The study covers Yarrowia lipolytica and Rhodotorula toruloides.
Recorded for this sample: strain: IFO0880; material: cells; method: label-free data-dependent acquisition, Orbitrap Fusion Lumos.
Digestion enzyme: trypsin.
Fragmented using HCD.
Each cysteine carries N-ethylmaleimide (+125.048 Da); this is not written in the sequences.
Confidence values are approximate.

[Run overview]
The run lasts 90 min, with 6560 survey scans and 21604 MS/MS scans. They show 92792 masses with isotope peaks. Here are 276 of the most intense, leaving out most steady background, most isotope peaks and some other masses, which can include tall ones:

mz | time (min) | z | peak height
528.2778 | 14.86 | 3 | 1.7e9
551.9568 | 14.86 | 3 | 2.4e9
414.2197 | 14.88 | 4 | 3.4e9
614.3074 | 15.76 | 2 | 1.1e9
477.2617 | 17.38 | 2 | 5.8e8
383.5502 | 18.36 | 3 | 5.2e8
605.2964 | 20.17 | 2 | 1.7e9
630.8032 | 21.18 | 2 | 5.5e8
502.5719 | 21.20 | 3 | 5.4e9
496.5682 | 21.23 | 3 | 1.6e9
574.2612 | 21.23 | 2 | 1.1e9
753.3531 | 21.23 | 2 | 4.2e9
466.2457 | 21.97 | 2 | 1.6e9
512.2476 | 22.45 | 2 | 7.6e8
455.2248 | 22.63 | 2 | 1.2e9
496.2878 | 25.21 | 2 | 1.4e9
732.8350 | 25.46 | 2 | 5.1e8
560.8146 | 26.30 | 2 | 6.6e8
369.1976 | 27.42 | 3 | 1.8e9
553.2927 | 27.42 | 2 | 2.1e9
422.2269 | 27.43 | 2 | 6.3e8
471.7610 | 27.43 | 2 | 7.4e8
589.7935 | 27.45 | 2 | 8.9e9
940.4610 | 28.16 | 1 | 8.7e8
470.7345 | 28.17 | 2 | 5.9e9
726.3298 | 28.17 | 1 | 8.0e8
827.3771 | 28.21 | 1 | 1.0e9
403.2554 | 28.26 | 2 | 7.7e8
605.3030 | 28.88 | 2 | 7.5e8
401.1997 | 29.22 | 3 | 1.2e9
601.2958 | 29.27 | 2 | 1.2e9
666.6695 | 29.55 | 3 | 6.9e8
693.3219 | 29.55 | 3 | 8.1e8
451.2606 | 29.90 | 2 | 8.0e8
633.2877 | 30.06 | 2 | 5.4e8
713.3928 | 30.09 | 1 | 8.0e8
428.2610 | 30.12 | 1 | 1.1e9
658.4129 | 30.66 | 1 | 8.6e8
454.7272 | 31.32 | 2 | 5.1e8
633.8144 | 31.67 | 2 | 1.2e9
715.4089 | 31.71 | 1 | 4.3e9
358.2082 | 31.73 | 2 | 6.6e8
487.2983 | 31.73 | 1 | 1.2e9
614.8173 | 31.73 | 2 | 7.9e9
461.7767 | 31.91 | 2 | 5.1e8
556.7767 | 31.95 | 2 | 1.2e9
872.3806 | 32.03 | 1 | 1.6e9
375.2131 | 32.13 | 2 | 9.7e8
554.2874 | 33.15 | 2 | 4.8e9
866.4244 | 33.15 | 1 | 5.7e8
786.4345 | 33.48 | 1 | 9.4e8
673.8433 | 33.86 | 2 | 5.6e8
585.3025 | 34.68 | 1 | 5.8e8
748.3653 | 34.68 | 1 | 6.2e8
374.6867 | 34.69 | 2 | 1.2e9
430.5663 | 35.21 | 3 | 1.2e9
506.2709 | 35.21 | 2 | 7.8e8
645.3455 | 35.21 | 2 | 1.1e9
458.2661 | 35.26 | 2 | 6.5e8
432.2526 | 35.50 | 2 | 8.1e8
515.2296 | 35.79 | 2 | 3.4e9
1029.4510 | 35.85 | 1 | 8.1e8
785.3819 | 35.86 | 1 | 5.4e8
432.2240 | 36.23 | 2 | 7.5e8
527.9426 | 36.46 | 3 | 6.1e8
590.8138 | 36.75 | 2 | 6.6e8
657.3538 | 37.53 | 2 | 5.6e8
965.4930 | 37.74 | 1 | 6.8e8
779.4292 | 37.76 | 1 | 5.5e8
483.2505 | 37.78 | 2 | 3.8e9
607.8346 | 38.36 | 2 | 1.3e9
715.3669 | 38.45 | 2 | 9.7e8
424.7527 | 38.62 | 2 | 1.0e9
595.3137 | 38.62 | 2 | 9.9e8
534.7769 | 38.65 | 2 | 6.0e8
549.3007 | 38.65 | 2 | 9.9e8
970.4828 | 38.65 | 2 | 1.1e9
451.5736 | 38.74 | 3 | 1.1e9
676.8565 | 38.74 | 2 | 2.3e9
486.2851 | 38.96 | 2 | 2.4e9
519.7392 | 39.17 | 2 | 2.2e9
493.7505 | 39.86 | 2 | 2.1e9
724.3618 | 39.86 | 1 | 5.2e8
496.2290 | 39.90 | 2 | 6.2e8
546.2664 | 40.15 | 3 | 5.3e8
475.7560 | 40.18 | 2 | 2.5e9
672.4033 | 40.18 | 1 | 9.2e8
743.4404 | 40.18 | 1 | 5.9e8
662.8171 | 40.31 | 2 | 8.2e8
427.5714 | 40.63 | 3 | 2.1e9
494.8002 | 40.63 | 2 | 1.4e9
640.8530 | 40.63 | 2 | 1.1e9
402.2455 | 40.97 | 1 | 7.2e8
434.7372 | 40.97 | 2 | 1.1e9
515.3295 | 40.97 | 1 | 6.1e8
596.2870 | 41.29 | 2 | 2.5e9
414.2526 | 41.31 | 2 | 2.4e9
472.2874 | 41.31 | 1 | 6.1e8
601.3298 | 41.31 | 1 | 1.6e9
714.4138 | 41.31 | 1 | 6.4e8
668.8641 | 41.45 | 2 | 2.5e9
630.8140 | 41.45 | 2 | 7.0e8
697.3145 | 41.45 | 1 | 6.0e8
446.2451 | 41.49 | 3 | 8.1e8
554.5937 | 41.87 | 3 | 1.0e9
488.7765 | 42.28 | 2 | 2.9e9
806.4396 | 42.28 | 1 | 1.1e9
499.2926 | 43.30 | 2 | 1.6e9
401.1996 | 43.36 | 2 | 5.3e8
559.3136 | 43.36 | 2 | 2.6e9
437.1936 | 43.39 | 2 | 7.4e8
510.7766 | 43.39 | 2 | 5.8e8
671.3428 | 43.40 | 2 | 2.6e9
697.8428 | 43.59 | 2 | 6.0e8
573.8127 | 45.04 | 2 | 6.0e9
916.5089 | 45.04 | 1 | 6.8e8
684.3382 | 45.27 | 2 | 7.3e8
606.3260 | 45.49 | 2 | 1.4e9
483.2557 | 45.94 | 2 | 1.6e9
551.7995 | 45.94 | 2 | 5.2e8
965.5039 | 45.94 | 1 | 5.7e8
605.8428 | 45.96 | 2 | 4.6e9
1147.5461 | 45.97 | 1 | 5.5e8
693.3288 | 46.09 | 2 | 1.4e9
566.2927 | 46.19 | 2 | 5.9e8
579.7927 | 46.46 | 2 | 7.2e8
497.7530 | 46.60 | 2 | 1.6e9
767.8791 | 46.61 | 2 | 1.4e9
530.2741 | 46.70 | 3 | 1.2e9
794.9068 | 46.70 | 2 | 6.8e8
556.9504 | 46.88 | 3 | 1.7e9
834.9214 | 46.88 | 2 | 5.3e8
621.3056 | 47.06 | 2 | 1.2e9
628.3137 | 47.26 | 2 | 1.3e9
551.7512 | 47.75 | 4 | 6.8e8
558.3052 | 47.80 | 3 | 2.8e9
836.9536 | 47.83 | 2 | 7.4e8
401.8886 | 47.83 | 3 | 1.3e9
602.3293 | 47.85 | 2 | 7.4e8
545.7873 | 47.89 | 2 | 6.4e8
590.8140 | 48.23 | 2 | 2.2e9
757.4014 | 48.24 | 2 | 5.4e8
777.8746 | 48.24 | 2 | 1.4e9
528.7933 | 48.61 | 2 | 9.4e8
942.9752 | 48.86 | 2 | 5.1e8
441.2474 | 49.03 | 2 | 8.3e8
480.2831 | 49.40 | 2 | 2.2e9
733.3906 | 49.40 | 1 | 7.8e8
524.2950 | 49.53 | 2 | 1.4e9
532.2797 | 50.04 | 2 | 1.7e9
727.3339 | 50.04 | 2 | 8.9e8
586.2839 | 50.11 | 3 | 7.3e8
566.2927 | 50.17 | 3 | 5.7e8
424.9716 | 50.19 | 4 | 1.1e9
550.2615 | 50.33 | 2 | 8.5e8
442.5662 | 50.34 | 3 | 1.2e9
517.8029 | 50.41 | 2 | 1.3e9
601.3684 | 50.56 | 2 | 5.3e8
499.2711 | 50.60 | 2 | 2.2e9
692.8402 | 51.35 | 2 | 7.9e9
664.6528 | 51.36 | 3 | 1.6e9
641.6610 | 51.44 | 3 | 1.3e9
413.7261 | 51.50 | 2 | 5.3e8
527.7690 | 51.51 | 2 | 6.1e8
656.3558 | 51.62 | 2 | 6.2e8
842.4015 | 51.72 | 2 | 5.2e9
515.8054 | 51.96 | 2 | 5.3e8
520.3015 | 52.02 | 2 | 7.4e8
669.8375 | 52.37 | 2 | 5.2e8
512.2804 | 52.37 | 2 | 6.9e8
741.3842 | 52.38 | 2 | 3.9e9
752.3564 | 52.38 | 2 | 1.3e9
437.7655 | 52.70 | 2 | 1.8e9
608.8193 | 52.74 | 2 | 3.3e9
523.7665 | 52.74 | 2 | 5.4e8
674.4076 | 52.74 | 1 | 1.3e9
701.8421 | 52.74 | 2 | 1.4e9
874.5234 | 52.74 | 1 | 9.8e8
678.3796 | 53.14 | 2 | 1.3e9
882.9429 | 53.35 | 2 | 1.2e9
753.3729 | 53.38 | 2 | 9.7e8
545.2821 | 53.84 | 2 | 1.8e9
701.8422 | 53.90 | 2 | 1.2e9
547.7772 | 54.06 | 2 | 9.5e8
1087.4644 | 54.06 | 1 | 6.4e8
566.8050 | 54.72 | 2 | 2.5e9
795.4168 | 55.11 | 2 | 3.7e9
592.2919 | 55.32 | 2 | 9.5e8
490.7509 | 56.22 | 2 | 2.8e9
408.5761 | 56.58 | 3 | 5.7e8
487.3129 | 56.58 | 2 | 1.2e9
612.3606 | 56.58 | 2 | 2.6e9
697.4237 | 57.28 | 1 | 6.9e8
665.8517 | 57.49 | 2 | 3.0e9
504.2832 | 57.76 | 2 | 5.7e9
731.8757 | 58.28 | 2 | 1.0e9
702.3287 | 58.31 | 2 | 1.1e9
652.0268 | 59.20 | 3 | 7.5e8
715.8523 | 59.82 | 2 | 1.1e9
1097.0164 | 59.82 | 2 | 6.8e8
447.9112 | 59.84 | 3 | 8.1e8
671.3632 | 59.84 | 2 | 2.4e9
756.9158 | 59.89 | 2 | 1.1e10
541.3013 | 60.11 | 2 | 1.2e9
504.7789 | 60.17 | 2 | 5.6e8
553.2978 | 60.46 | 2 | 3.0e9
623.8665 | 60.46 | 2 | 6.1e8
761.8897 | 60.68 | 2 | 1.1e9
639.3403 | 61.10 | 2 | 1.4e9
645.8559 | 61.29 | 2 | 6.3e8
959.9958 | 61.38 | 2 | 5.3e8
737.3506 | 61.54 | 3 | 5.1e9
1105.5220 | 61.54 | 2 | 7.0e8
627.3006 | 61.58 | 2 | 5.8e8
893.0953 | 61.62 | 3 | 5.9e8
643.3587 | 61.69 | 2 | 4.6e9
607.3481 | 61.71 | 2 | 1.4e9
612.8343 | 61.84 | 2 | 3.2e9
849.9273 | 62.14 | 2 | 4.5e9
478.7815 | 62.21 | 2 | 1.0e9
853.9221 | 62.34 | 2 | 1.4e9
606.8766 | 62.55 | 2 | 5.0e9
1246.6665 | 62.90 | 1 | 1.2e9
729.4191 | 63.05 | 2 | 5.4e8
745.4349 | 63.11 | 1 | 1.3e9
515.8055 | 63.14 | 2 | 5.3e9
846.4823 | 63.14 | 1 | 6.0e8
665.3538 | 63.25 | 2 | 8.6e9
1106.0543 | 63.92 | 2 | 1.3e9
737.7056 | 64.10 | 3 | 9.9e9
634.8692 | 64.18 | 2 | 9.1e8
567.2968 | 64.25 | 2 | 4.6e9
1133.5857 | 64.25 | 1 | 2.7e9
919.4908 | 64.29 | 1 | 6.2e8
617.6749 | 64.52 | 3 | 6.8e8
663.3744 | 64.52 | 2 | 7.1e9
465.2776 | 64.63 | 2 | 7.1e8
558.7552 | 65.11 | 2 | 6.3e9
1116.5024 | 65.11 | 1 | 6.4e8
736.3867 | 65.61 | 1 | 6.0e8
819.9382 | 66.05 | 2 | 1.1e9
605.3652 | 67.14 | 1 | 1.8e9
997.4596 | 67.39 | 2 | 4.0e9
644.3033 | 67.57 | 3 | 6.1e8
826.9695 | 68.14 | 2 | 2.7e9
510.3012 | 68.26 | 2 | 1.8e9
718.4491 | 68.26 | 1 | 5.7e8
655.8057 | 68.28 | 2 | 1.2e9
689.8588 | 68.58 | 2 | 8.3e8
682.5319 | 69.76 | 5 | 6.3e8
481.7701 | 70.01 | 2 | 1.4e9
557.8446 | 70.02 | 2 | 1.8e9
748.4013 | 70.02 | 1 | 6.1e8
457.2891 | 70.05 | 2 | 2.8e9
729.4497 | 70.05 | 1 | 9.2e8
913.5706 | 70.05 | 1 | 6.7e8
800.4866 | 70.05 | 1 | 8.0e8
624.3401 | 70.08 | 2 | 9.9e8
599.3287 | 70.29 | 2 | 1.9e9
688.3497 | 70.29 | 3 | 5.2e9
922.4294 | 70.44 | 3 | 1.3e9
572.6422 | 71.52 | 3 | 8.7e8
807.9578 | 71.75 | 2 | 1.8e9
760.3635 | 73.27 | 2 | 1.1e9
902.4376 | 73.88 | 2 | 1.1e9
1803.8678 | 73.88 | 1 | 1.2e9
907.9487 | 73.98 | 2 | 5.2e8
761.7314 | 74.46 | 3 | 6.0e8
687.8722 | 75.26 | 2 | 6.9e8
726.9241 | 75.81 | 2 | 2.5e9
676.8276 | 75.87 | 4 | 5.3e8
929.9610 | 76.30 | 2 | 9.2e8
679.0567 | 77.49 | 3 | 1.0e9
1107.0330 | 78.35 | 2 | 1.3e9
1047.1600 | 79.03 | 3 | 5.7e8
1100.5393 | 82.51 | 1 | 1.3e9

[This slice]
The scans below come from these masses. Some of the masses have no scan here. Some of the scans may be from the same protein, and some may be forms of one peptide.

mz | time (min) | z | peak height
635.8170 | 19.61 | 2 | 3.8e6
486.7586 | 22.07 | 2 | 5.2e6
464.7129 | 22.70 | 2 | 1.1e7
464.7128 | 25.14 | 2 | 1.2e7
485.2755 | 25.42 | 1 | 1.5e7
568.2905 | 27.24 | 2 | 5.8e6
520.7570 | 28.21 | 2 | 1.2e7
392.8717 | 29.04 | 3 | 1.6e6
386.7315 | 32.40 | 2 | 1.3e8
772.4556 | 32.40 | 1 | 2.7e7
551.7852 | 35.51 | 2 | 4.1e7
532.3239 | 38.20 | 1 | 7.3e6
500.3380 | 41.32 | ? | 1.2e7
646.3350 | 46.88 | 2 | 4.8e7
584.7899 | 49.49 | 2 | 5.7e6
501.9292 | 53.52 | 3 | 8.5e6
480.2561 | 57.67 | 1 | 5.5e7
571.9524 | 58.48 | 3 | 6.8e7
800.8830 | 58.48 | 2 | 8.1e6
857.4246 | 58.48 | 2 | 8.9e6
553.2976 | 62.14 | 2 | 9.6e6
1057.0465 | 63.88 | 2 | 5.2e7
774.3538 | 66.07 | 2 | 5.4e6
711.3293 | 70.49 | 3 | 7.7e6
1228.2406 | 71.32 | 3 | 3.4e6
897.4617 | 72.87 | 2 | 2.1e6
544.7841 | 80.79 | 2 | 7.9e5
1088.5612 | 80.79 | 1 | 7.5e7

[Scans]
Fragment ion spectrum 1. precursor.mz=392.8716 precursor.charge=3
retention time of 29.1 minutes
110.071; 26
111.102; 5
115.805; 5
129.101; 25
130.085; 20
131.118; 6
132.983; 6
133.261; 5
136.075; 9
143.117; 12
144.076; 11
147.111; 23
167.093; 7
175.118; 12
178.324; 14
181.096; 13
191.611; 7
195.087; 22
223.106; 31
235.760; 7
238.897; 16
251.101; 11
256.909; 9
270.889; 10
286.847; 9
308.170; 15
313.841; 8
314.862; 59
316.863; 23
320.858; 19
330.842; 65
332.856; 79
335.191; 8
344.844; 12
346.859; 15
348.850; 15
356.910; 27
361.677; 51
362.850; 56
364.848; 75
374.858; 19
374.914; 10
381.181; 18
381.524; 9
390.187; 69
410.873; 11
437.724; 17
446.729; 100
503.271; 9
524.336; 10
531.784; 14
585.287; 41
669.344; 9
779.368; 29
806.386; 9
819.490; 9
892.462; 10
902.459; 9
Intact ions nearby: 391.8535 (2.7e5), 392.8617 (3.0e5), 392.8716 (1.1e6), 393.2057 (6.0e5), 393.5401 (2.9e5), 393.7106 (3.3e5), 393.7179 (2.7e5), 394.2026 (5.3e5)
Assignments: 110.071: imm H, 129.101: y_1-H2O, 130.085: y_1-NH3, 136.075: imm Y, 144.076: a_2, 147.111: y_1, 308.170: internal-LGH, 335.191: y_3, 361.677: y_6^2+, 381.181: y_7-H2O^2+, 390.187: y_7^2+, 437.724: y_8-H2O^2+, 446.729: y_8^2+, 503.271: y_9^2+, 531.784: y_10^2+, 585.287: y_5, 779.368: y_7
Possible identities:
#1 NGLLGHSYSTK | confident, 99%
Source protein: Cryptochrome DASH (FGENESH: predicted gene_2.527, A0A0K3CA16)

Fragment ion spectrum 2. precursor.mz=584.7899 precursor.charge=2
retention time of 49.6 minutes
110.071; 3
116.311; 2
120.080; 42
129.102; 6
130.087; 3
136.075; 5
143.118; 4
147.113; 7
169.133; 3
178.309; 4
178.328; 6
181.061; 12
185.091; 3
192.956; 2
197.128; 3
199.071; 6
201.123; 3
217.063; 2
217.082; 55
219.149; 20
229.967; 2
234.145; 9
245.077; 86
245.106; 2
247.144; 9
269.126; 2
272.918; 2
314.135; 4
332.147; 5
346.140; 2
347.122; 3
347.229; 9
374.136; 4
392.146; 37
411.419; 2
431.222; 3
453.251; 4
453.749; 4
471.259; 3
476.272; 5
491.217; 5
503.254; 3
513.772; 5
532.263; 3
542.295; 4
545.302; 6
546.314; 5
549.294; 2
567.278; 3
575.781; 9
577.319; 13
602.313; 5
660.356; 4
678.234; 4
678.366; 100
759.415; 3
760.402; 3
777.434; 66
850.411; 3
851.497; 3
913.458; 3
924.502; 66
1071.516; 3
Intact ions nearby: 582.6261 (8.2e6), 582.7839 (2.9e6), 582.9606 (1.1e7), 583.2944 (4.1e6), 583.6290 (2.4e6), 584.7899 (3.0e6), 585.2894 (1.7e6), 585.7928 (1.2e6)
Assignments: 120.080: imm F, 129.102: y_1-H2O, 130.087: y_1-NH3, 147.113: y_1, 201.123: internal-VT, 217.082: a_2, 219.149: internal-FV-CO, 234.145: y_2, 245.077: b_2, 247.144: internal-FV, 314.135: internal-TTE-H2O, 332.147: internal-TTE, 347.229: y_3, 374.136: b_3-H2O, 392.146: b_3, 453.749: y_8-H2O^2+, 476.272: y_4, 491.217: b_4, 575.781: p-H2O^2+, 577.319: y_5, 660.356: y_6-H2O, 678.366: y_6, 760.402: y_7-NH3, 777.434: y_7, 924.502: y_8
Possible identities:
#1 DQ(+0.98)FVTTELSK | confident, 98%
Source protein: Argininosuccinate synthase (RHTO0S_04e10814g, A0A061AQK2)

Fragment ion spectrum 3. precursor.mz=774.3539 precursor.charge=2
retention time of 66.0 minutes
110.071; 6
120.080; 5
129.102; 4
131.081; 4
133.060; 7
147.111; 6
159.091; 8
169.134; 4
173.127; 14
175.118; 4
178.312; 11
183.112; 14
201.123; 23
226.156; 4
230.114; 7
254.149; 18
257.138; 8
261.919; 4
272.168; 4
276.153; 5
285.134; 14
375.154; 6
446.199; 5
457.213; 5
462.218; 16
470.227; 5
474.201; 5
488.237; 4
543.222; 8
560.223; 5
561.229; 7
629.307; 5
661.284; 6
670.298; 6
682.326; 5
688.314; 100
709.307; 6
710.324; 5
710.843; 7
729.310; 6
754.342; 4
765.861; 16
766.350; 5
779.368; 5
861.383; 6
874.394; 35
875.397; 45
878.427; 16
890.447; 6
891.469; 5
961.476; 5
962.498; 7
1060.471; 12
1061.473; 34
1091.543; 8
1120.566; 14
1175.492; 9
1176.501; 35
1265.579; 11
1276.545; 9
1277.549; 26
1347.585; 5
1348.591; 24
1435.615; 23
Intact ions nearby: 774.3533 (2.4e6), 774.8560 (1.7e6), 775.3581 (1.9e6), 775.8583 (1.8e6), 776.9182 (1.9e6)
Assignments: 129.102: y_1-H2O, 147.111: y_1, 159.091: imm W, 173.127: a_2, 183.112: b_2-H2O, 201.123: b_2, 254.149: b_3-H2O, 276.153: y_2, 462.218: y_4, 470.227: b_5-H2O, 474.201: internal-ATDW, 488.237: b_5, 670.298: y_6-H2O, 688.314: y_6, 874.394: y_7, 1060.471: y_8, 1175.492: y_9, 1276.545: y_10, 1347.585: y_11
Possible identities:
#1 ISATDWWPEGEEK | confident, 99%
Source protein: RHTO0S02e13520g1_1 (RHTO0S_02e13520g, A0A061APM5)

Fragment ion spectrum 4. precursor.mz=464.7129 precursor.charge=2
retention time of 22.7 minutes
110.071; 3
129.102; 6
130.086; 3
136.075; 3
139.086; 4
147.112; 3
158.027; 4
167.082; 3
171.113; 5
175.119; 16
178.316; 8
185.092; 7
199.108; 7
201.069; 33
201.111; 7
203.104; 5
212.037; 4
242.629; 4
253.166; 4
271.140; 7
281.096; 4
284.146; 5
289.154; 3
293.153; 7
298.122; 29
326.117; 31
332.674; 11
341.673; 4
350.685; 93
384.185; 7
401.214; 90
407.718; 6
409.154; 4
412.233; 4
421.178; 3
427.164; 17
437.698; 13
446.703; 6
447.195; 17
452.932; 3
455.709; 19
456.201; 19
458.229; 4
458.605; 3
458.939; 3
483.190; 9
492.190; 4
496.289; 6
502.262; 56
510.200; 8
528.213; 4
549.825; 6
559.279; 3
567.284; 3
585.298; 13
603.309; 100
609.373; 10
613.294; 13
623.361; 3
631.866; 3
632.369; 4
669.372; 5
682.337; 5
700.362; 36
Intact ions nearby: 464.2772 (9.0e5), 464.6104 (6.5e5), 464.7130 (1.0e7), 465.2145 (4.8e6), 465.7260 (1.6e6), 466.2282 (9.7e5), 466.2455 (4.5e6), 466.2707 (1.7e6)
Assignments: 171.113: internal-PT-CO, 175.119: y_1, 185.092: internal-TT-H2O, 199.108: internal-PT, 201.069: a_1, 203.104: internal-TT, 242.629: y_4-H2O^2+, 293.153: y_5-H2O^2+, 298.122: a_2, 326.117: b_2, 350.685: y_6^2+, 384.185: y_3-NH3, 401.214: y_3, 409.154: b_3-H2O, 427.164: b_3, 455.709: p-H2O^2+, 456.201: p-NH3^2+, 502.262: y_4, 510.200: b_4-H2O, 528.213: b_4, 585.298: y_5-H2O, 603.309: y_5, 700.362: y_6
Possible identities:
#1 CPTTPER | confident, 99%
Source protein: Argininosuccinate synthase (RHTO0S_04e10814g, A0A061AQK2)

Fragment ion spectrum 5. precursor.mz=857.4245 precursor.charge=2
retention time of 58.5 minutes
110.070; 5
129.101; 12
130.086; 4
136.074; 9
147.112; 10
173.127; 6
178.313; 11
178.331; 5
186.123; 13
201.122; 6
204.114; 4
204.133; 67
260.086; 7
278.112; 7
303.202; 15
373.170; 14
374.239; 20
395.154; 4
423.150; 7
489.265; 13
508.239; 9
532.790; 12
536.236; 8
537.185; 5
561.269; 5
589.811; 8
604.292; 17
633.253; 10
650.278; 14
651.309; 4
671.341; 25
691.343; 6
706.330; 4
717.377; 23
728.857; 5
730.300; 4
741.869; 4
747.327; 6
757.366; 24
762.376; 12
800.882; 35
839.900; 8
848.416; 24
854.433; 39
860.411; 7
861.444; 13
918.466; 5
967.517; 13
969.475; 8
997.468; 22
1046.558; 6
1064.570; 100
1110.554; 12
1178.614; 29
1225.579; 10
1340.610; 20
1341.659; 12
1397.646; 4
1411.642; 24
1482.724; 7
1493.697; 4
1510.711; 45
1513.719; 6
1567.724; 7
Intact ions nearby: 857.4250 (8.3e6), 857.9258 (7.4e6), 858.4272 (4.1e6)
Assignments: 110.070: imm H, 129.101: y_1-H2O, 130.086: y_1-NH3, 136.074: imm Y, 147.112: y_1, 173.127: a_2, 186.123: y_2-H2O, 201.122: b_2, 204.133: y_2, 260.086: internal-SGD, 278.112: internal-YN, 303.202: y_3, 373.170: b_4, 374.239: y_4, 423.150: internal-SGDY, 489.265: y_5, 508.239: a_5, 532.790: y_10^2+, 536.236: b_5, 589.811: y_11^2+, 604.292: y_6, 633.253: b_6-NH3, 650.278: b_6, 671.341: y_12^2+, 691.343: internal-PLHIDD, 706.330: b_13^2+, 717.377: y_7, 728.857: y_13^2+, 730.300: b_7-NH3, 747.327: b_7, 757.366: y_14^2+, 800.882: y_15^2+, 848.416: p-H2O^2+, 854.433: y_8, 860.411: b_8, 967.517: y_9, 969.475: a_9, 997.468: b_9, 1046.558: y_10-H2O, 1064.570: y_10, 1110.554: b_10, 1178.614: y_11, 1225.579: b_11, 1340.610: b_12, 1411.642: b_13, 1482.724: a_14, 1493.697: b_14-NH3, 1510.711: b_14, 1513.719: y_14, 1567.724: b_15
Possible identities:
#1 LSGDYNPLHIDDAVGK | confident, 99%
Source protein: FGENESH: predicted gene_10.142 protein (FGENESH: predicted gene_10.142, A0A0K3CIG3)

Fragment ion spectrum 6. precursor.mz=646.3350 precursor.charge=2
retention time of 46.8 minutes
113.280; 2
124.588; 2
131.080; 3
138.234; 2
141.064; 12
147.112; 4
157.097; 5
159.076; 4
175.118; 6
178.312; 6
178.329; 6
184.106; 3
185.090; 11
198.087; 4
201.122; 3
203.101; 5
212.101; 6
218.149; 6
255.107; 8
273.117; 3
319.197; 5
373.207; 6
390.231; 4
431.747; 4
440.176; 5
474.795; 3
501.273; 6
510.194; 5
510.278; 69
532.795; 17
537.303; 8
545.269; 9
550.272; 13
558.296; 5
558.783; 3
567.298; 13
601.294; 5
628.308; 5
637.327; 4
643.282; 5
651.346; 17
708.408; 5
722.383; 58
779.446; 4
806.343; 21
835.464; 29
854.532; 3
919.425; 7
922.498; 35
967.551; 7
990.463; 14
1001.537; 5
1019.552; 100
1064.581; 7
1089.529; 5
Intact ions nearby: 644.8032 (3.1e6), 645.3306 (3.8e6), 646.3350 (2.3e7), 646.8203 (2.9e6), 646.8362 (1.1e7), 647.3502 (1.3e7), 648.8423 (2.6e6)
Assignments: 131.080: a_2, 141.064: b_2-H2O, 147.112: y_1, 157.097: internal-PS-CO, 159.076: b_2, 184.106: internal-NP-CO, 185.090: internal-PS, 201.122: y_2-NH3, 212.101: internal-NP, 218.149: y_2, 255.107: b_3-H2O, 273.117: b_3, 319.197: y_3, 373.207: y_4-NH3, 390.231: y_4, 440.176: b_5-NH3, 501.273: y_10-H2O^2+, 510.278: y_10^2+, 537.303: y_5, 558.296: y_11-H2O^2+, 558.783: y_11-NH3^2+, 567.298: y_11^2+, 637.327: p-H2O^2+, 651.346: y_6, 722.383: y_7, 835.464: y_8, 922.498: y_9, 1001.537: y_10-H2O, 1019.552: y_10
Possible identities:
#1 GTNPSIANFATAK | confident, 99%
Source protein: FGENESH: predicted gene_10.142 protein (FGENESH: predicted gene_10.142, A0A0K3CIG3)

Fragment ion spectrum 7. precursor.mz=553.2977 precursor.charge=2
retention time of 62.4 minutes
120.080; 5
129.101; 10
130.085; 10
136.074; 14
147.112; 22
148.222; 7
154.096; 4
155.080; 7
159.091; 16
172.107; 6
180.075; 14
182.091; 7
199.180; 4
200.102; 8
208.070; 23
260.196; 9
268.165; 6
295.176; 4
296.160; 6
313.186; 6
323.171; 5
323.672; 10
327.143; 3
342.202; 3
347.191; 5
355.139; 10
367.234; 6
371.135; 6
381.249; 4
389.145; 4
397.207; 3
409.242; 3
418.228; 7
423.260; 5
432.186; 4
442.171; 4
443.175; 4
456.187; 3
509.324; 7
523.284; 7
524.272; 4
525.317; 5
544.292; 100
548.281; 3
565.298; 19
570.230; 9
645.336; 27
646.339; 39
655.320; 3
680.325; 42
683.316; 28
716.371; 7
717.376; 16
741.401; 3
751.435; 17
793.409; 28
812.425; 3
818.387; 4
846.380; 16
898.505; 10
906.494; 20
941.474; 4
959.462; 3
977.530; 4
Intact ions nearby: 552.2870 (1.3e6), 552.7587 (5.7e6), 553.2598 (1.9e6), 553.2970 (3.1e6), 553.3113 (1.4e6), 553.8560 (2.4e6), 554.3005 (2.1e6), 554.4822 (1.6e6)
Assignments: 120.080: imm F, 129.101: y_1-H2O, 130.085: y_1-NH3, 147.112: y_1, 172.107: a_2, 182.091: b_2-H2O, 200.102: b_2, 295.176: b_3-H2O, 296.160: b_3-NH3, 313.186: b_3, 342.202: internal-LLD, 347.191: y_3, 397.207: y_7^2+, 409.242: b_4-NH3, 418.228: y_4, 523.284: b_5-H2O, 524.272: b_5-NH3, 544.292: p-H2O^2+, 565.298: y_5, 680.325: y_6, 741.401: b_7-H2O, 793.409: y_7, 812.425: b_8-H2O, 906.494: y_8, 941.474: b_9-H2O, 977.530: y_9
Possible identities:
#1 QALLDFAAEK | confident, 99%
Source protein: Argininosuccinate synthase (RHTO0S_04e10814g, A0A061AQK2)

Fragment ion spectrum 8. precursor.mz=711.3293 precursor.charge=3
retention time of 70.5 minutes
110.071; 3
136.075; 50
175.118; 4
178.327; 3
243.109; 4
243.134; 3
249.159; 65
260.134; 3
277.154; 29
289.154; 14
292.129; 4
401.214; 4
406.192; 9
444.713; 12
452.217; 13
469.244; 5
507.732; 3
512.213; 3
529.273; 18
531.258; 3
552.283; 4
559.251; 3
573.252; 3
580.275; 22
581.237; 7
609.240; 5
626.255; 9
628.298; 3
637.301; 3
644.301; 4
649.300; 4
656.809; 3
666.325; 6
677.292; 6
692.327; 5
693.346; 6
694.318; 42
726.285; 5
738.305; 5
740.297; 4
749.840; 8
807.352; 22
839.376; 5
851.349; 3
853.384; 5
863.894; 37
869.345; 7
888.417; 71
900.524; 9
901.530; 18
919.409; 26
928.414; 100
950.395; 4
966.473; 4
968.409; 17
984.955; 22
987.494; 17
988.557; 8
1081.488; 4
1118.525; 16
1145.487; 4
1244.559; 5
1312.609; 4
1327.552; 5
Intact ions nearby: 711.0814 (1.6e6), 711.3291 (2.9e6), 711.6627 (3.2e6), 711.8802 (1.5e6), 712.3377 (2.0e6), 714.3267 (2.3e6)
Assignments: 110.071: imm H, 136.075: imm Y, 175.118: y_1, 243.134: internal-LE, 249.159: a_2, 277.154: b_2, 401.214: y_3, 406.192: b_3, 444.713: y_7^2+, 507.732: b_9^2+, 529.273: y_4, 573.252: b_10^2+, 628.298: y_10^2+, 644.301: y_5, 656.809: y_11^2+, 692.327: y_12^2+, 749.840: y_13^2+, 807.352: y_14^2+, 863.894: y_15^2+, 888.417: y_7, 919.409: y_16-H2O^2+, 928.414: y_16^2+, 984.955: y_17^2+, 987.494: y_8, 1118.525: y_9, 1145.487: b_10, 1244.559: b_11, 1312.609: y_11
Possible identities:
#1 YLELDDAGHMVPFDQPER | confident, 99%
Source protein: Carboxypeptidase (AAT19DRAFT_15894, A0A2T0A546)

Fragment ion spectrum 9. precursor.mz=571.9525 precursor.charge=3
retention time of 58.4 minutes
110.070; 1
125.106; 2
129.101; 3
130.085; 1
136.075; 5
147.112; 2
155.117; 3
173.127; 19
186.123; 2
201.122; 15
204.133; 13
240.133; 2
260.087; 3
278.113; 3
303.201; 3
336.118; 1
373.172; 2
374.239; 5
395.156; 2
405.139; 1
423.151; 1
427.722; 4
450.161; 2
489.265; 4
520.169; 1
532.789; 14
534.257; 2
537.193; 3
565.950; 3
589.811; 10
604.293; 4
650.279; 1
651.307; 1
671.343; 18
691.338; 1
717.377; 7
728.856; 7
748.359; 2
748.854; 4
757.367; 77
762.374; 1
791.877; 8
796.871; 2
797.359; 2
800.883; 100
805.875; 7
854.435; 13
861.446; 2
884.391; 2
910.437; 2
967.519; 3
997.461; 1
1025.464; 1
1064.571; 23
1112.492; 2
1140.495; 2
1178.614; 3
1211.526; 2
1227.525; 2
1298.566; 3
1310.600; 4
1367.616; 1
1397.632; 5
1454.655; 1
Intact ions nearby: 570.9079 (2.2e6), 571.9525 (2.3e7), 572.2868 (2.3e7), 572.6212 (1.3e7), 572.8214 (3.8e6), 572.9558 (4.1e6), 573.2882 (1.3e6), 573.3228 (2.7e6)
The same neutral mass as scan 5, in a different charge state and at about the same time. Shared peaks include scan 5's y_10, y_10^2+, y_11, y_11^2+, y_12^2+, y_13^2+, y_14^2+ and y_15^2+.
Assignments: 110.070: imm H, 129.101: y_1-H2O, 130.085: y_1-NH3, 136.075: imm Y, 147.112: y_1, 173.127: a_2, 186.123: y_2-H2O, 201.122: b_2, 204.133: y_2, 240.133: b_3-H2O, 260.087: internal-SGD, 278.113: internal-YN, 303.201: y_3, 336.118: internal-GDY, 373.172: b_4, 374.239: y_4, 423.151: internal-SGDY, 427.722: y_8^2+, 450.161: internal-GDYN, 489.265: y_5, 532.789: y_10^2+, 534.257: y_15^3+, 565.950: p-H2O^3+, 589.811: y_11^2+, 604.293: y_6, 650.279: b_6, 671.343: y_12^2+, 691.338: internal-PLHIDD, 717.377: y_7, 728.856: y_13^2+, 748.359: y_14-H2O^2+, 748.854: y_14-NH3^2+, 757.367: y_14^2+, 791.877: y_15-H2O^2+, 800.883: y_15^2+, 854.435: y_8, 967.519: y_9, 1064.571: y_10, 1178.614: y_11
Possible identities:
#1 LSGDYNPLHIDDAVGK | confident, 99%
Source protein: FGENESH: predicted gene_10.142 protein (FGENESH: predicted gene_10.142, A0A0K3CIG3)

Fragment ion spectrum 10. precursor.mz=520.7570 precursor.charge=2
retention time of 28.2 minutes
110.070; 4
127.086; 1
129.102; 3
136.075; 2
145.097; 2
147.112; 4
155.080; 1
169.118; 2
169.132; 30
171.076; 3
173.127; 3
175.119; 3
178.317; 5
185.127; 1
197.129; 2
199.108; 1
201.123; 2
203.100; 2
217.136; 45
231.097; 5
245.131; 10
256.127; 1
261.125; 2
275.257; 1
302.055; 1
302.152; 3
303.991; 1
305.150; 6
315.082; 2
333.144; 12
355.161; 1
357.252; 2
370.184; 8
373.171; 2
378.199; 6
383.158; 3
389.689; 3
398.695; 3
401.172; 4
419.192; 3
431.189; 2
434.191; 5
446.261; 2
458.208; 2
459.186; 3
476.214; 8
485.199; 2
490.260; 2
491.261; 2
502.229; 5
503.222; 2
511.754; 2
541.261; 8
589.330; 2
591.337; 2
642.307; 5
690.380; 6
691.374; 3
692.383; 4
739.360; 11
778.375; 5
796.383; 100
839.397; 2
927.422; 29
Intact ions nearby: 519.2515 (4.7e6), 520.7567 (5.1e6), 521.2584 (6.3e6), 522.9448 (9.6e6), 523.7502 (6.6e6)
Assignments: 127.086: internal-GP-CO, 129.102: y_1-H2O, 136.075: imm Y, 147.112: y_1, 155.080: internal-GP, 199.108: internal-PT, 217.136: a_2, 245.131: b_2, 256.127: internal-GPT, 302.152: b_3, 370.184: y_7^2+, 378.199: y_4, 389.689: y_8-H2O^2+, 398.695: y_8^2+, 419.192: internal-GPTY, 511.754: p-H2O^2+, 541.261: y_5, 642.307: y_6, 739.360: y_7, 778.375: y_8-H2O, 796.383: y_8, 927.422: y_9
Possible identities:
#1 IMGPTYGSSK | confident, 99%
Source protein: RHTO0S09e02058g1_1 (RHTO0S_09e02058g, A0A061B8S5)

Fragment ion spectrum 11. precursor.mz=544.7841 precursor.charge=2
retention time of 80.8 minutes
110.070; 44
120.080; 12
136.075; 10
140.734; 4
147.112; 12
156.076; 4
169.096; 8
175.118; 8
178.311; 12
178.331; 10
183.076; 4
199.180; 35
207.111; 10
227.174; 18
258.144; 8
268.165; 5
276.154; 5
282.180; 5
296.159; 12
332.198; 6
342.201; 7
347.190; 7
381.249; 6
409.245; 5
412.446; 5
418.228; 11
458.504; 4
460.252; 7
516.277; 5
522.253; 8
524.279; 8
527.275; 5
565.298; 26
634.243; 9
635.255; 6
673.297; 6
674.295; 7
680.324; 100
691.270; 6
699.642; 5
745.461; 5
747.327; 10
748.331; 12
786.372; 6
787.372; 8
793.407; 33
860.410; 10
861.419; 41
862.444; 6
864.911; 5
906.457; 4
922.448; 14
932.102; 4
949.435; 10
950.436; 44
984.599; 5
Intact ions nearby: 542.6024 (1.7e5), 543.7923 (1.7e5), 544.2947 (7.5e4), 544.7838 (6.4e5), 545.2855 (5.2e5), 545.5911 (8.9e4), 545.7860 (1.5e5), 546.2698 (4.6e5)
Against scan 7, this peptide measures about 17.03 Da lighter. Shared peaks include that scan's y_1, y_3, y_4, y_5, y_6 and y_7. Moved by the same mass: that scan's b_2 to 183.076, b_3 to 296.159.
Assignments: 120.080: imm F, 147.112: y_1, 183.076: b_2, 258.144: y_2-H2O, 268.165: a_3, 276.154: y_2, 296.159: b_3, 342.201: internal-LLD, 347.190: y_3, 381.249: a_4, 409.245: b_4, 418.228: y_4, 524.279: b_5, 565.298: y_5, 680.324: y_6, 793.407: y_7
Possible identities:
#1 (-17.03)-QALLDFAAEK | confident, 99%
Source protein: Argininosuccinate synthase (RHTO0S_04e10814g, A0A061AQK2)

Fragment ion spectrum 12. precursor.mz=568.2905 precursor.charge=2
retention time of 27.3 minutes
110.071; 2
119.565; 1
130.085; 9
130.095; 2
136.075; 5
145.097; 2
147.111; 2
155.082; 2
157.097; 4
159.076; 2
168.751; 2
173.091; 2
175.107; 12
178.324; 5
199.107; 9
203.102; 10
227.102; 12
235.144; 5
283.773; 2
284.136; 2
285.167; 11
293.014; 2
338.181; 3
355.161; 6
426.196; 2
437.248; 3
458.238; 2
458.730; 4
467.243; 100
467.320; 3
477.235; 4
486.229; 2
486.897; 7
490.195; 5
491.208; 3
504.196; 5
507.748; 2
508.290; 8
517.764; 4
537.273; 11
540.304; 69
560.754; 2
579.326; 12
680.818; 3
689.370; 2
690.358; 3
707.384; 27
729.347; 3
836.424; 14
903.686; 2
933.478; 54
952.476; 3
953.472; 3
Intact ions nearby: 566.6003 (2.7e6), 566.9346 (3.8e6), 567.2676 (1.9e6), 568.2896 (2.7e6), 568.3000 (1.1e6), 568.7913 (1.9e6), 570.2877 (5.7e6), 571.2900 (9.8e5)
Assignments: 136.075: imm Y, 175.107: a_2, 199.107: internal-TP, 203.102: b_2, 227.102: internal-PE, 338.181: y_2, 355.161: internal-PEQ, 426.196: internal-PEQA, 437.248: y_3, 458.238: y_8-H2O^2+, 458.730: y_8-NH3^2+, 467.243: y_8^2+, 508.290: y_4, 517.764: y_9^2+, 579.326: y_5, 690.358: y_6-NH3, 707.384: y_6, 836.424: y_7, 933.478: y_8
Possible identities:
#1 TTPEQAAVYR | confident, 99%
Source protein: FGENESH: predicted gene_10.142 protein (FGENESH: predicted gene_10.142, A0A0K3CIG3)

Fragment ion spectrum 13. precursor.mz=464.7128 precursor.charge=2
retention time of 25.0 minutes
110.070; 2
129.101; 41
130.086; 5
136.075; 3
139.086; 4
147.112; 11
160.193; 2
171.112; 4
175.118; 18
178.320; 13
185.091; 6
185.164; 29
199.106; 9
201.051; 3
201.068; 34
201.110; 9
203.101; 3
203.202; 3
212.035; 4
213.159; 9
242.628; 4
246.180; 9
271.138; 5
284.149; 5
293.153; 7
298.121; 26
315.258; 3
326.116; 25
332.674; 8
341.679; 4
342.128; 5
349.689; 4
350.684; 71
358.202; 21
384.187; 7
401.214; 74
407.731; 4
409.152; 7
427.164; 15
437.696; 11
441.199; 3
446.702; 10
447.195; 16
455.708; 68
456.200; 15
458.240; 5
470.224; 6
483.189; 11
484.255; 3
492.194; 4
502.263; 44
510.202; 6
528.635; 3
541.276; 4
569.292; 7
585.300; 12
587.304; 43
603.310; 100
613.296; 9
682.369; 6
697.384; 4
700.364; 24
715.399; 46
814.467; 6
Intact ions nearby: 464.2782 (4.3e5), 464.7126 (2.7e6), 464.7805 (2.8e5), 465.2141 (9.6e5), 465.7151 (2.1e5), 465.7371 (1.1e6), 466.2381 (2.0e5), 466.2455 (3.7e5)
Same precursor as scan 4, but 2 min later. The peaks in common include that scan's b_2, b_3, y_1, y_3, y_4, y_5, y_6 and y_6^2+.
Assignments: 171.112: internal-PT-CO, 175.118: y_1, 185.091: internal-TT-H2O, 199.106: internal-PT, 201.068: a_1, 203.101: internal-TT, 242.628: y_4-H2O^2+, 293.153: y_5-H2O^2+, 298.121: a_2, 326.116: b_2, 341.679: y_6-H2O^2+, 350.684: y_6^2+, 384.187: y_3-NH3, 401.214: y_3, 409.152: b_3-H2O, 427.164: b_3, 455.708: p-H2O^2+, 456.200: p-NH3^2+, 484.255: y_4-H2O, 502.263: y_4, 510.202: b_4-H2O, 585.300: y_5-H2O, 603.310: y_5, 700.364: y_6
Possible identities:
#1 CPTTPER | confident, 99%
Source protein: Argininosuccinate synthase (RHTO0S_04e10814g, A0A061AQK2)

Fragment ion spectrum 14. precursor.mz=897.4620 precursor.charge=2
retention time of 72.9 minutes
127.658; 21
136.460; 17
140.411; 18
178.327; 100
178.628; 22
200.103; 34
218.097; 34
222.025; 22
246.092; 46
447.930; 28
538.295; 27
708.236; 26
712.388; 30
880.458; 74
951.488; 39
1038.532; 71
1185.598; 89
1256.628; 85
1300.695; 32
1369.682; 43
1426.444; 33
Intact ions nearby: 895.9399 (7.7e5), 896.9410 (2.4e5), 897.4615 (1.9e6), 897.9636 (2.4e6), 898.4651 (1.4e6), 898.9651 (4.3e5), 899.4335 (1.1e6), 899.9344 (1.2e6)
Assignments: 538.295: b_5, 880.458: y_8, 951.488: y_9, 1038.532: y_10, 1185.598: y_11, 1256.628: y_12
Possible identities:
#1 APQQLAFSAPSFSSLSR | fairly confident, 90%
Source protein: Carboxypeptidase (AAT19DRAFT_15894, A0A2T0A546)

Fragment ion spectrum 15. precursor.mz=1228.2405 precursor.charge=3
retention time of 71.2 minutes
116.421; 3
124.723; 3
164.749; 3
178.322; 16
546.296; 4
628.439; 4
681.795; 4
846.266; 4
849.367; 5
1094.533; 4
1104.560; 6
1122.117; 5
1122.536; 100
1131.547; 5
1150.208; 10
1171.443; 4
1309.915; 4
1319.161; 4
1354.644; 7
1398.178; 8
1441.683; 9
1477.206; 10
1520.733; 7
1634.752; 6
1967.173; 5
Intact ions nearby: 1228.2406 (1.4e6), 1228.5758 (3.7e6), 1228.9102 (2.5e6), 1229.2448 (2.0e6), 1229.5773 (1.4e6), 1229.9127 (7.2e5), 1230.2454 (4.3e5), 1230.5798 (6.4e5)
Assignments: 1094.533: y_20^2+, 1104.560: y_10, 1122.536: y_33^3+, 1319.161: y_25^2+, 1354.644: y_26^2+, 1398.178: y_27^2+, 1441.683: y_28^2+, 1477.206: y_29^2+, 1520.733: y_30^2+, 1634.752: y_32^2+
Possible identities:
#1 ESTPPMSASSASGAFSPASVDRETLDSPTMELTPTK | fairly confident, 90%
Source protein: BY PROTMAP: gi|472581845|gb|EMS19560.1| WD repeat protein 44 [Rhodosporidium toruloides NP11] gi|647402584|emb|CDR48817.1| RHTO0S20e02036g1_1 [Rhodosporidium toruloides] (FGENESH: predicted gene_15.86, A0A0K3CMQ7)

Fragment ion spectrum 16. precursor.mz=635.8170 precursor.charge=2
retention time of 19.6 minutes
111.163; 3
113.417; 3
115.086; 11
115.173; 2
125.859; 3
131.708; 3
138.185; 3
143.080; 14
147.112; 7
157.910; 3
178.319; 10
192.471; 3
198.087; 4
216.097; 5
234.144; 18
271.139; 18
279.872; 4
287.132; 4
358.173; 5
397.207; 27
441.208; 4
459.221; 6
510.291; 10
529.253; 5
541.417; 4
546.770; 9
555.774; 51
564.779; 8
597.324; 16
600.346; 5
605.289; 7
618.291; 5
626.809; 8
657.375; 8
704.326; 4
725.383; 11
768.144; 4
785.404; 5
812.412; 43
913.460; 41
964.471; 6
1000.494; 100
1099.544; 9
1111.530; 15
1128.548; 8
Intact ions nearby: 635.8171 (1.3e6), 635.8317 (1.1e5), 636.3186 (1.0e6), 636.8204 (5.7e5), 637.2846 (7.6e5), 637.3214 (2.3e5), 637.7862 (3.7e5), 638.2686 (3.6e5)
Assignments: 115.086: a_2, 143.080: b_2, 147.112: y_1, 198.087: internal-QS-H2O, 216.097: internal-QS, 234.144: y_2, 271.139: b_3, 287.132: internal-AQS, 358.173: b_4, 397.207: y_3, 441.208: b_5-H2O, 459.221: b_5, 510.291: y_4, 555.774: y_10-H2O^2+, 564.779: y_10^2+, 597.324: y_5, 626.809: p-H2O^2+, 725.383: y_6, 812.412: y_7, 913.460: y_8, 1000.494: y_9, 1111.530: y_10-NH3, 1128.548: y_10
Possible identities:
#1 AAQSTSQSIYSK | confident, 99%
Source protein: Nineteen complex-related protein 2-domain containing protein (FGENESH: predicted gene_11.168, A0A0K3CRN3)

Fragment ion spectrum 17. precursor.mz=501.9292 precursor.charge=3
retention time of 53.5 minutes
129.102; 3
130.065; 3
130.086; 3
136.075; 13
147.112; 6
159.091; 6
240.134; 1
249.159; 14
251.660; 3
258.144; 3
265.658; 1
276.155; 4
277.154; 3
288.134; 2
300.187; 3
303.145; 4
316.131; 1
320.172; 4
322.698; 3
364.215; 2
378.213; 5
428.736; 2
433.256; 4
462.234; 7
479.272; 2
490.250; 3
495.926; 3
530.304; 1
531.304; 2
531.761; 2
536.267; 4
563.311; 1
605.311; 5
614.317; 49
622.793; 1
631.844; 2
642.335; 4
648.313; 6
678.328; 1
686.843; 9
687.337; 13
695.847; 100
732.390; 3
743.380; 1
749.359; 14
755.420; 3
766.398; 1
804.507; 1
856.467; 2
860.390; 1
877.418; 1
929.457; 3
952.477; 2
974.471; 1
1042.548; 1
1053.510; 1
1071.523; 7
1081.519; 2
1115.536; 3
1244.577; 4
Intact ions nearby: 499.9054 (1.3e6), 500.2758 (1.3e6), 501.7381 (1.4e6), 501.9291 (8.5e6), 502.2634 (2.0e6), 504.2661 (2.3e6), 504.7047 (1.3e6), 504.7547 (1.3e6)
Assignments: 129.102: y_1-H2O, 130.086: y_1-NH3, 136.075: imm Y, 147.112: y_1, 159.091: imm W, 249.159: a_2, 258.144: y_2-H2O, 265.658: b_4^2+, 276.155: y_2, 277.154: b_2, 288.134: internal-TW, 316.131: internal-WE, 320.172: internal-YR, 378.213: b_6^2+, 428.736: b_7^2+, 433.256: b_3, 462.234: y_3, 479.272: internal-RPPQ, 495.926: p-H2O^3+, 530.304: b_4, 536.267: y_8^2+, 605.311: y_9-H2O^2+, 614.317: y_9^2+, 648.313: y_4, 686.843: y_10-H2O^2+, 687.337: y_10-NH3^2+, 695.847: y_10^2+, 749.359: y_5, 755.420: b_6, 856.467: b_7, 860.390: y_6-NH3, 877.418: y_6, 974.471: y_7, 1042.548: b_8, 1053.510: y_8-H2O, 1071.523: y_8
Possible identities:
#1 LYRPPQTWWEK | confident, 99%
Source protein: Putative permease (AAT19DRAFT_9322, A0A2T0A1W6)

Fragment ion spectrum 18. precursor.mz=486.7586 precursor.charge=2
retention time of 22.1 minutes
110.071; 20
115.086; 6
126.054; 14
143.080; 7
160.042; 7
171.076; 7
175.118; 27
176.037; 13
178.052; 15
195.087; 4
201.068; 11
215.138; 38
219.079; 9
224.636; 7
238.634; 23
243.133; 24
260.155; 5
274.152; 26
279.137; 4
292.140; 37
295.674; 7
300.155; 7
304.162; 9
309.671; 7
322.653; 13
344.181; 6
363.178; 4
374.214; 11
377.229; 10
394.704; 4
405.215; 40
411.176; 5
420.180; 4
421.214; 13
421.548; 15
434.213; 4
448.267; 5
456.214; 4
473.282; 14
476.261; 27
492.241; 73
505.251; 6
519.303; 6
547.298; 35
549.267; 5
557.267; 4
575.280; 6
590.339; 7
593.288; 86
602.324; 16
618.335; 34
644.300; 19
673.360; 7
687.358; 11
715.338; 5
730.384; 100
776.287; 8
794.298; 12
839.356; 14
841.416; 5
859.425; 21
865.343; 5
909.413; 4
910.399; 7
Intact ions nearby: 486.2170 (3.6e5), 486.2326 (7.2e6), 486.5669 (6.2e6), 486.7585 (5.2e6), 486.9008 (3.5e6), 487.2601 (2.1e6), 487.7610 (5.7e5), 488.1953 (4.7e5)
Assignments: 175.118: y_1, 215.138: a_2, 243.133: b_2, 300.155: b_3, 374.214: y_3, 421.214: y_8-H2O^2+, 473.282: y_4, 602.324: y_5, 673.360: y_6, 730.384: y_7, 841.416: y_8-H2O, 859.425: y_8
Possible identities:
#1 LEGAEVAQR | confident, 99%
Source protein: Nineteen complex-related protein 2-domain containing protein (FGENESH: predicted gene_11.168, A0A0K3CRN3)

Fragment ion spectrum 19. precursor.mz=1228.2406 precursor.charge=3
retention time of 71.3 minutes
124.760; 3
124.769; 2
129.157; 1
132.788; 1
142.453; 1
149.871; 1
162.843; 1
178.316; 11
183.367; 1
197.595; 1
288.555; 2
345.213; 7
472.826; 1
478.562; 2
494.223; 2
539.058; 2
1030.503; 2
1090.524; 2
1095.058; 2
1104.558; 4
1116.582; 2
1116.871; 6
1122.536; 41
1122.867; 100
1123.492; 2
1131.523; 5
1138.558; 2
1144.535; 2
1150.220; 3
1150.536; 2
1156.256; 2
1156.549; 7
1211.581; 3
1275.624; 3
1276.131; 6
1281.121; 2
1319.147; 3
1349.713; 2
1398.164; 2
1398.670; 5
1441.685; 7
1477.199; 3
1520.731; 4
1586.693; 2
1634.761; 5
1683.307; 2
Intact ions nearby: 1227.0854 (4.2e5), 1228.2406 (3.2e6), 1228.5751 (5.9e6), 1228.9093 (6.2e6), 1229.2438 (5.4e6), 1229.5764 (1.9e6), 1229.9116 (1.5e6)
Same precursor as scan 15 and at about the same time. The peaks in common include that scan's y_10, y_25^2+, y_27^2+, y_28^2+, y_29^2+, y_30^2+, y_32^2+ and y_33^3+.
Assignments: 345.213: y_3, 494.223: b_5-H2O, 1104.558: y_10, 1122.536: y_33^3+, 1122.867: y_33^3+ isotope, 1211.581: y_22^2+, 1275.624: y_24^2+, 1276.131: y_24^2+ isotope, 1319.147: y_25^2+, 1398.164: y_27^2+, 1398.670: y_27^2+ isotope, 1441.685: y_28^2+, 1477.199: y_29^2+, 1520.731: y_30^2+, 1634.761: y_32^2+, 1683.307: y_33^2+
Possible identities:
#1 ESTPPMSASSASGAFSPASVDRETLDSPTMELTPTK | fairly confident, 90%
Source protein: BY PROTMAP: gi|472581845|gb|EMS19560.1| WD repeat protein 44 [Rhodosporidium toruloides NP11] gi|647402584|emb|CDR48817.1| RHTO0S20e02036g1_1 [Rhodosporidium toruloides] (FGENESH: predicted gene_15.86, A0A0K3CMQ7)

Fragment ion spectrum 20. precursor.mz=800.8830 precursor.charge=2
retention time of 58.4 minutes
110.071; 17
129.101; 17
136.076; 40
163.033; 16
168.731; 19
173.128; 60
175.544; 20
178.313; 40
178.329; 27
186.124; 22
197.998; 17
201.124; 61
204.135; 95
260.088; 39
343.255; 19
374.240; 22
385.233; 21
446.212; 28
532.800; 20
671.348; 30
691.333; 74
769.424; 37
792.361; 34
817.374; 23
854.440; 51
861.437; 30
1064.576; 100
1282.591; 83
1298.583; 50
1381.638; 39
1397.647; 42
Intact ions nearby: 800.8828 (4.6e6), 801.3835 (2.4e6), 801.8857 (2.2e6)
Relative to scan 5, the neutral mass is about 113.08 Da lighter. The two peak together, so the shorter may have broken off the longer in the ion source. Recurring here: that scan's y_2, y_4, y_8, y_10, y_10^2+ and y_12^2+. Moved by the same mass: scan 5's b_4 to 260.088 (b_3 here), b_13 to 1298.583 (b_12 here), b_14 to 1397.647 (b_13 here).
Assignments: 110.071: imm H, 129.101: y_1-H2O, 136.076: imm Y, 186.124: y_2-H2O, 204.135: y_2, 260.088: b_3, 374.240: y_4, 532.800: y_10^2+, 671.348: y_12^2+, 792.361: p-NH3^2+, 854.440: y_8, 1064.576: y_10, 1298.583: b_12, 1397.647: b_13
Possible identities:
#1 SGDYNPLHIDDAVGK | fairly confident, 90%
Source protein: FGENESH: predicted gene_10.142 protein (FGENESH: predicted gene_10.142, A0A0K3CIG3)

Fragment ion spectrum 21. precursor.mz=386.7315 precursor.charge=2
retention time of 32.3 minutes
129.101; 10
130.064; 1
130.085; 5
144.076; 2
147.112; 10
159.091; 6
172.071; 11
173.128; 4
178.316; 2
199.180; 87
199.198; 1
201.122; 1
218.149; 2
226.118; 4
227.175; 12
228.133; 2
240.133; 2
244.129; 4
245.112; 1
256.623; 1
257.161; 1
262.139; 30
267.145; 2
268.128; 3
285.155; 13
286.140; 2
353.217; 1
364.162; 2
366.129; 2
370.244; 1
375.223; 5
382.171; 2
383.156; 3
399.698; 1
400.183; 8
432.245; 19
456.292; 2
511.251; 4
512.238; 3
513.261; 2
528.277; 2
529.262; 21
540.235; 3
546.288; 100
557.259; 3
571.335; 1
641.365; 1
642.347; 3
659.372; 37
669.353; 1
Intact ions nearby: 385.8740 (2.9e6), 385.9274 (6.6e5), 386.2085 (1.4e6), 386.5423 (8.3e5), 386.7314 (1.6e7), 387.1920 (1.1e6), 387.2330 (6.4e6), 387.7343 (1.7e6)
Assignments: 129.101: y_1-H2O, 130.085: y_1-NH3, 144.076: internal-NG-CO, 147.112: y_1, 172.071: internal-NG, 199.180: a_2, 227.175: b_2, 228.133: internal-IN, 244.129: y_2-H2O, 245.112: y_2-NH3, 262.139: y_2, 285.155: internal-ING, 286.140: internal-GLD, 375.223: y_3, 400.183: internal-NGLD, 432.245: y_4, 528.277: y_5-H2O, 529.262: y_5-NH3, 546.288: y_5, 641.365: y_6-H2O, 642.347: y_6-NH3, 659.372: y_6
Possible identities:
#1 LINGLDK | confident, 99%
Source protein: Argininosuccinate synthase (RHTO0S_04e10814g, A0A061AQK2)

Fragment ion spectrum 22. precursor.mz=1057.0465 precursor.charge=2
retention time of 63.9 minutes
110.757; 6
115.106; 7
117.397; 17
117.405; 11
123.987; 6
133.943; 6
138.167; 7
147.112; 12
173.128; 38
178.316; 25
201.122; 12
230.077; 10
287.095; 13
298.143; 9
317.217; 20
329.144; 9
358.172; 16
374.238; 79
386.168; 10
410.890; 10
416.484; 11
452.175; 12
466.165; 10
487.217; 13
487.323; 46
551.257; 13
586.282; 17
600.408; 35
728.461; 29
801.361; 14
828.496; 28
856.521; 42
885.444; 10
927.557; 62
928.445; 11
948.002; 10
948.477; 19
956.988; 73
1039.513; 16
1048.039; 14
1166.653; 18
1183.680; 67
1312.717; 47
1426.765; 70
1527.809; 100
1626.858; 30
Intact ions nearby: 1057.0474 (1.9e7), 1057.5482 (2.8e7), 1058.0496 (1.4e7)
Assignments: 147.112: y_1, 173.128: a_2, 201.122: b_2, 230.077: internal-N(+0.98)N, 287.095: internal-GN(+0.98)N, 317.217: y_3, 329.144: internal-N(+0.98)NV, 374.238: y_4, 386.168: internal-EQQ, 487.217: b_5, 487.323: y_5, 586.282: b_6, 600.408: y_6, 728.461: y_7, 801.361: b_8, 856.521: y_8, 927.557: y_9, 948.477: y_18-NH3^2+, 956.988: y_18^2+, 1048.039: p-H2O^2+, 1166.653: y_11-NH3, 1183.680: y_11, 1312.717: y_12, 1426.765: y_13, 1527.809: y_14, 1626.858: y_15
Possible identities:
#1 TVGN(+0.98)NVTNEQQAQQLLGGIK | tentative, 55%
#2 TVGNN(+0.98)VTNEQQAQQLLGGIK | tentative, 45%
Too few site-determining ions to place the modification firmly.
Source protein: von Willebrand factor, type A domain containing protein (Rt10032_c15g5517, A0A511KMA4)

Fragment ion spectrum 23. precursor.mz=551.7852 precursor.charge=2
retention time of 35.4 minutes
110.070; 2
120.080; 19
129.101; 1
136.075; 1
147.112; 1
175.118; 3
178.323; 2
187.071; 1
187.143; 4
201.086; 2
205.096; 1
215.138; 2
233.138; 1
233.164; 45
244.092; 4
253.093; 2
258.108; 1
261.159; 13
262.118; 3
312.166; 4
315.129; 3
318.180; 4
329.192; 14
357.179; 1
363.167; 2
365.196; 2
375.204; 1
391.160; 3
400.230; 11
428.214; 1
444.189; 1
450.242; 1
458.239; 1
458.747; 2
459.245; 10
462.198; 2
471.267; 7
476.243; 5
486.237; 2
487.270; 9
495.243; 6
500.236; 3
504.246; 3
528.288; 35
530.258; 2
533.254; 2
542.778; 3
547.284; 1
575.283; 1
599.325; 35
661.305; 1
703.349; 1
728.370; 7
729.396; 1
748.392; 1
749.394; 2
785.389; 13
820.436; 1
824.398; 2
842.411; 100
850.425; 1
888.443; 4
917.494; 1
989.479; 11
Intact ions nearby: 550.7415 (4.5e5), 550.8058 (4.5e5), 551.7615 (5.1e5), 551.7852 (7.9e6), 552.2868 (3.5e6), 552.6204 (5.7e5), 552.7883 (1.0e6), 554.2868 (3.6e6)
Assignments: 120.080: imm F, 175.118: y_1, 187.071: internal-GE, 201.086: internal-EA, 205.096: internal-FG, 233.164: a_2, 244.092: internal-GGE, 258.108: internal-GEA, 261.159: b_2, 262.118: internal-FGG, 312.166: y_3-NH3, 315.129: internal-GGEA, 318.180: b_3, 329.192: y_3, 375.204: b_4, 391.160: internal-FGGE, 400.230: y_4, 471.267: y_5, 486.237: b_5-H2O, 495.243: y_11^2+, 504.246: b_5, 528.288: y_6, 542.778: p-H2O^2+, 547.284: a_6, 575.283: b_6, 599.325: y_7, 728.370: y_8, 785.389: y_9, 824.398: y_10-H2O, 842.411: y_10, 989.479: y_11
Possible identities:
#1 LFGGEAGAAPGR | confident, 99%
Source protein: BY PROTMAP: gi|647400356|emb|CDR45751.1| RHTO0S11e04170g1_1 [Rhodosporidium toruloides] (FGENESH: predicted gene_3.161, A0A0K3C820)

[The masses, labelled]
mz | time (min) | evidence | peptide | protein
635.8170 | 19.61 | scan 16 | AAQSTSQSIYSK | Nineteen complex-related protein 2-domain containing protein (A0A0K3CRN3)
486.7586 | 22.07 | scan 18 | LEGAEVAQR | Nineteen complex-related protein 2-domain containing protein (A0A0K3CRN3)
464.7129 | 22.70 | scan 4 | CPTTPER | Argininosuccinate synthase (A0A061AQK2)
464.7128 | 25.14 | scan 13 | CPTTPER | Argininosuccinate synthase (A0A061AQK2)
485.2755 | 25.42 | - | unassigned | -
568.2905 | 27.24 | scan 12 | TTPEQAAVYR | FGENESH: predicted gene_10.142 protein (A0A0K3CIG3)
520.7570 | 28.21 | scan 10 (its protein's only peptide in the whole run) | IMGPTYGSSK | RHTO0S09e02058g1_1 (A0A061B8S5) (rests on one peptide)
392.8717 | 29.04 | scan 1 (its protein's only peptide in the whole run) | NGLLGHSYSTK | Cryptochrome DASH (A0A0K3CA16) (rests on one peptide)
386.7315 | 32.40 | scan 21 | LINGLDK | Argininosuccinate synthase (A0A061AQK2)
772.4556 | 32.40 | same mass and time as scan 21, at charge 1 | LINGLDK | Argininosuccinate synthase (A0A061AQK2)
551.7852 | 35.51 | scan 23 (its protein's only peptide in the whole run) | LFGGEAGAAPGR | BY PROTMAP: gi|647400356|emb|CDR45751.1| RHTO0S11e04170g1_1 [Rhodosporidium toruloides] (A0A0K3C820) (rests on one peptide)
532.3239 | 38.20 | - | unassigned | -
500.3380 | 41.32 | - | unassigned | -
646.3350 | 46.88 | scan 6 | GTNPSIANFATAK | FGENESH: predicted gene_10.142 protein (A0A0K3CIG3)
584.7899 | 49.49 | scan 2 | DQ(+0.98)FVTTELSK | Argininosuccinate synthase (A0A061AQK2)
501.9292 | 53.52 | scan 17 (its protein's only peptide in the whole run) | LYRPPQTWWEK | Putative permease (A0A2T0A1W6) (rests on one peptide)
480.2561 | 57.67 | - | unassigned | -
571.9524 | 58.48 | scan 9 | LSGDYNPLHIDDAVGK | FGENESH: predicted gene_10.142 protein (A0A0K3CIG3)
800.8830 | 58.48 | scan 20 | SGDYNPLHIDDAVGK | FGENESH: predicted gene_10.142 protein (A0A0K3CIG3)
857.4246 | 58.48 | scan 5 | LSGDYNPLHIDDAVGK | FGENESH: predicted gene_10.142 protein (A0A0K3CIG3)
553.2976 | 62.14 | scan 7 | QALLDFAAEK | Argininosuccinate synthase (A0A061AQK2)
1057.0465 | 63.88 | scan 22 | TVGN(+0.98)NVTNEQQAQQLLGGIK (site uncertain) | von Willebrand factor, type A domain containing protein (A0A511KMA4)
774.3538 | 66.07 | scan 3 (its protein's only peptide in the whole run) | ISATDWWPEGEEK | RHTO0S02e13520g1_1 (A0A061APM5) (rests on one peptide)
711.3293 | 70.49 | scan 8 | YLELDDAGHMVPFDQPER | Carboxypeptidase (A0A2T0A546)
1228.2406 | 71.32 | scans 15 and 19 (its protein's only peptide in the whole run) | ESTPPMSASSASGAFSPASVDRETLDSPTMELTPTK | BY PROTMAP: gi|472581845|gb|EMS19560.1| WD repeat protein 44 [Rhodosporidium toruloides NP11] gi|647402584|emb|CDR48817.1| RHTO0S20e02036g1_1 [Rhodosporidium toruloides] (A0A0K3CMQ7) (rests on one peptide)
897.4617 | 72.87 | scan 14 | APQQLAFSAPSFSSLSR | Carboxypeptidase (A0A2T0A546)
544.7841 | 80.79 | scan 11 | (-17.03)-QALLDFAAEK | Argininosuccinate synthase (A0A061AQK2)
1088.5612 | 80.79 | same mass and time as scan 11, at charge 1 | (-17.03)-QALLDFAAEK | Argininosuccinate synthase (A0A061AQK2)

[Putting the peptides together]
- Scans 2, 4, 7, 11, 13 and 21: 4 peptides of Argininosuccinate synthase (RHTO0S_04e10814g, A0A061AQK2). These scans cover residues 164-173, 215-228 and 326-335 of its 442 residues.
- Scans 5, 6, 9, 12 and 20: 4 peptides of FGENESH: predicted gene_10.142 protein (FGENESH: predicted gene_10.142, A0A0K3CIG3). These scans cover residues 64-76 and 192-217 of its 314 residues.
- Scans 8 and 14: 2 peptides of Carboxypeptidase (AAT19DRAFT_15894, A0A2T0A546). These scans cover residues 21-37 and 545-562 of its 577 residues.
- Scans 16 and 18: 2 peptides of Nineteen complex-related protein 2-domain containing protein (FGENESH: predicted gene_11.168, A0A0K3CRN3). These scans cover residues 139-150 and 856-864 of its 864 residues.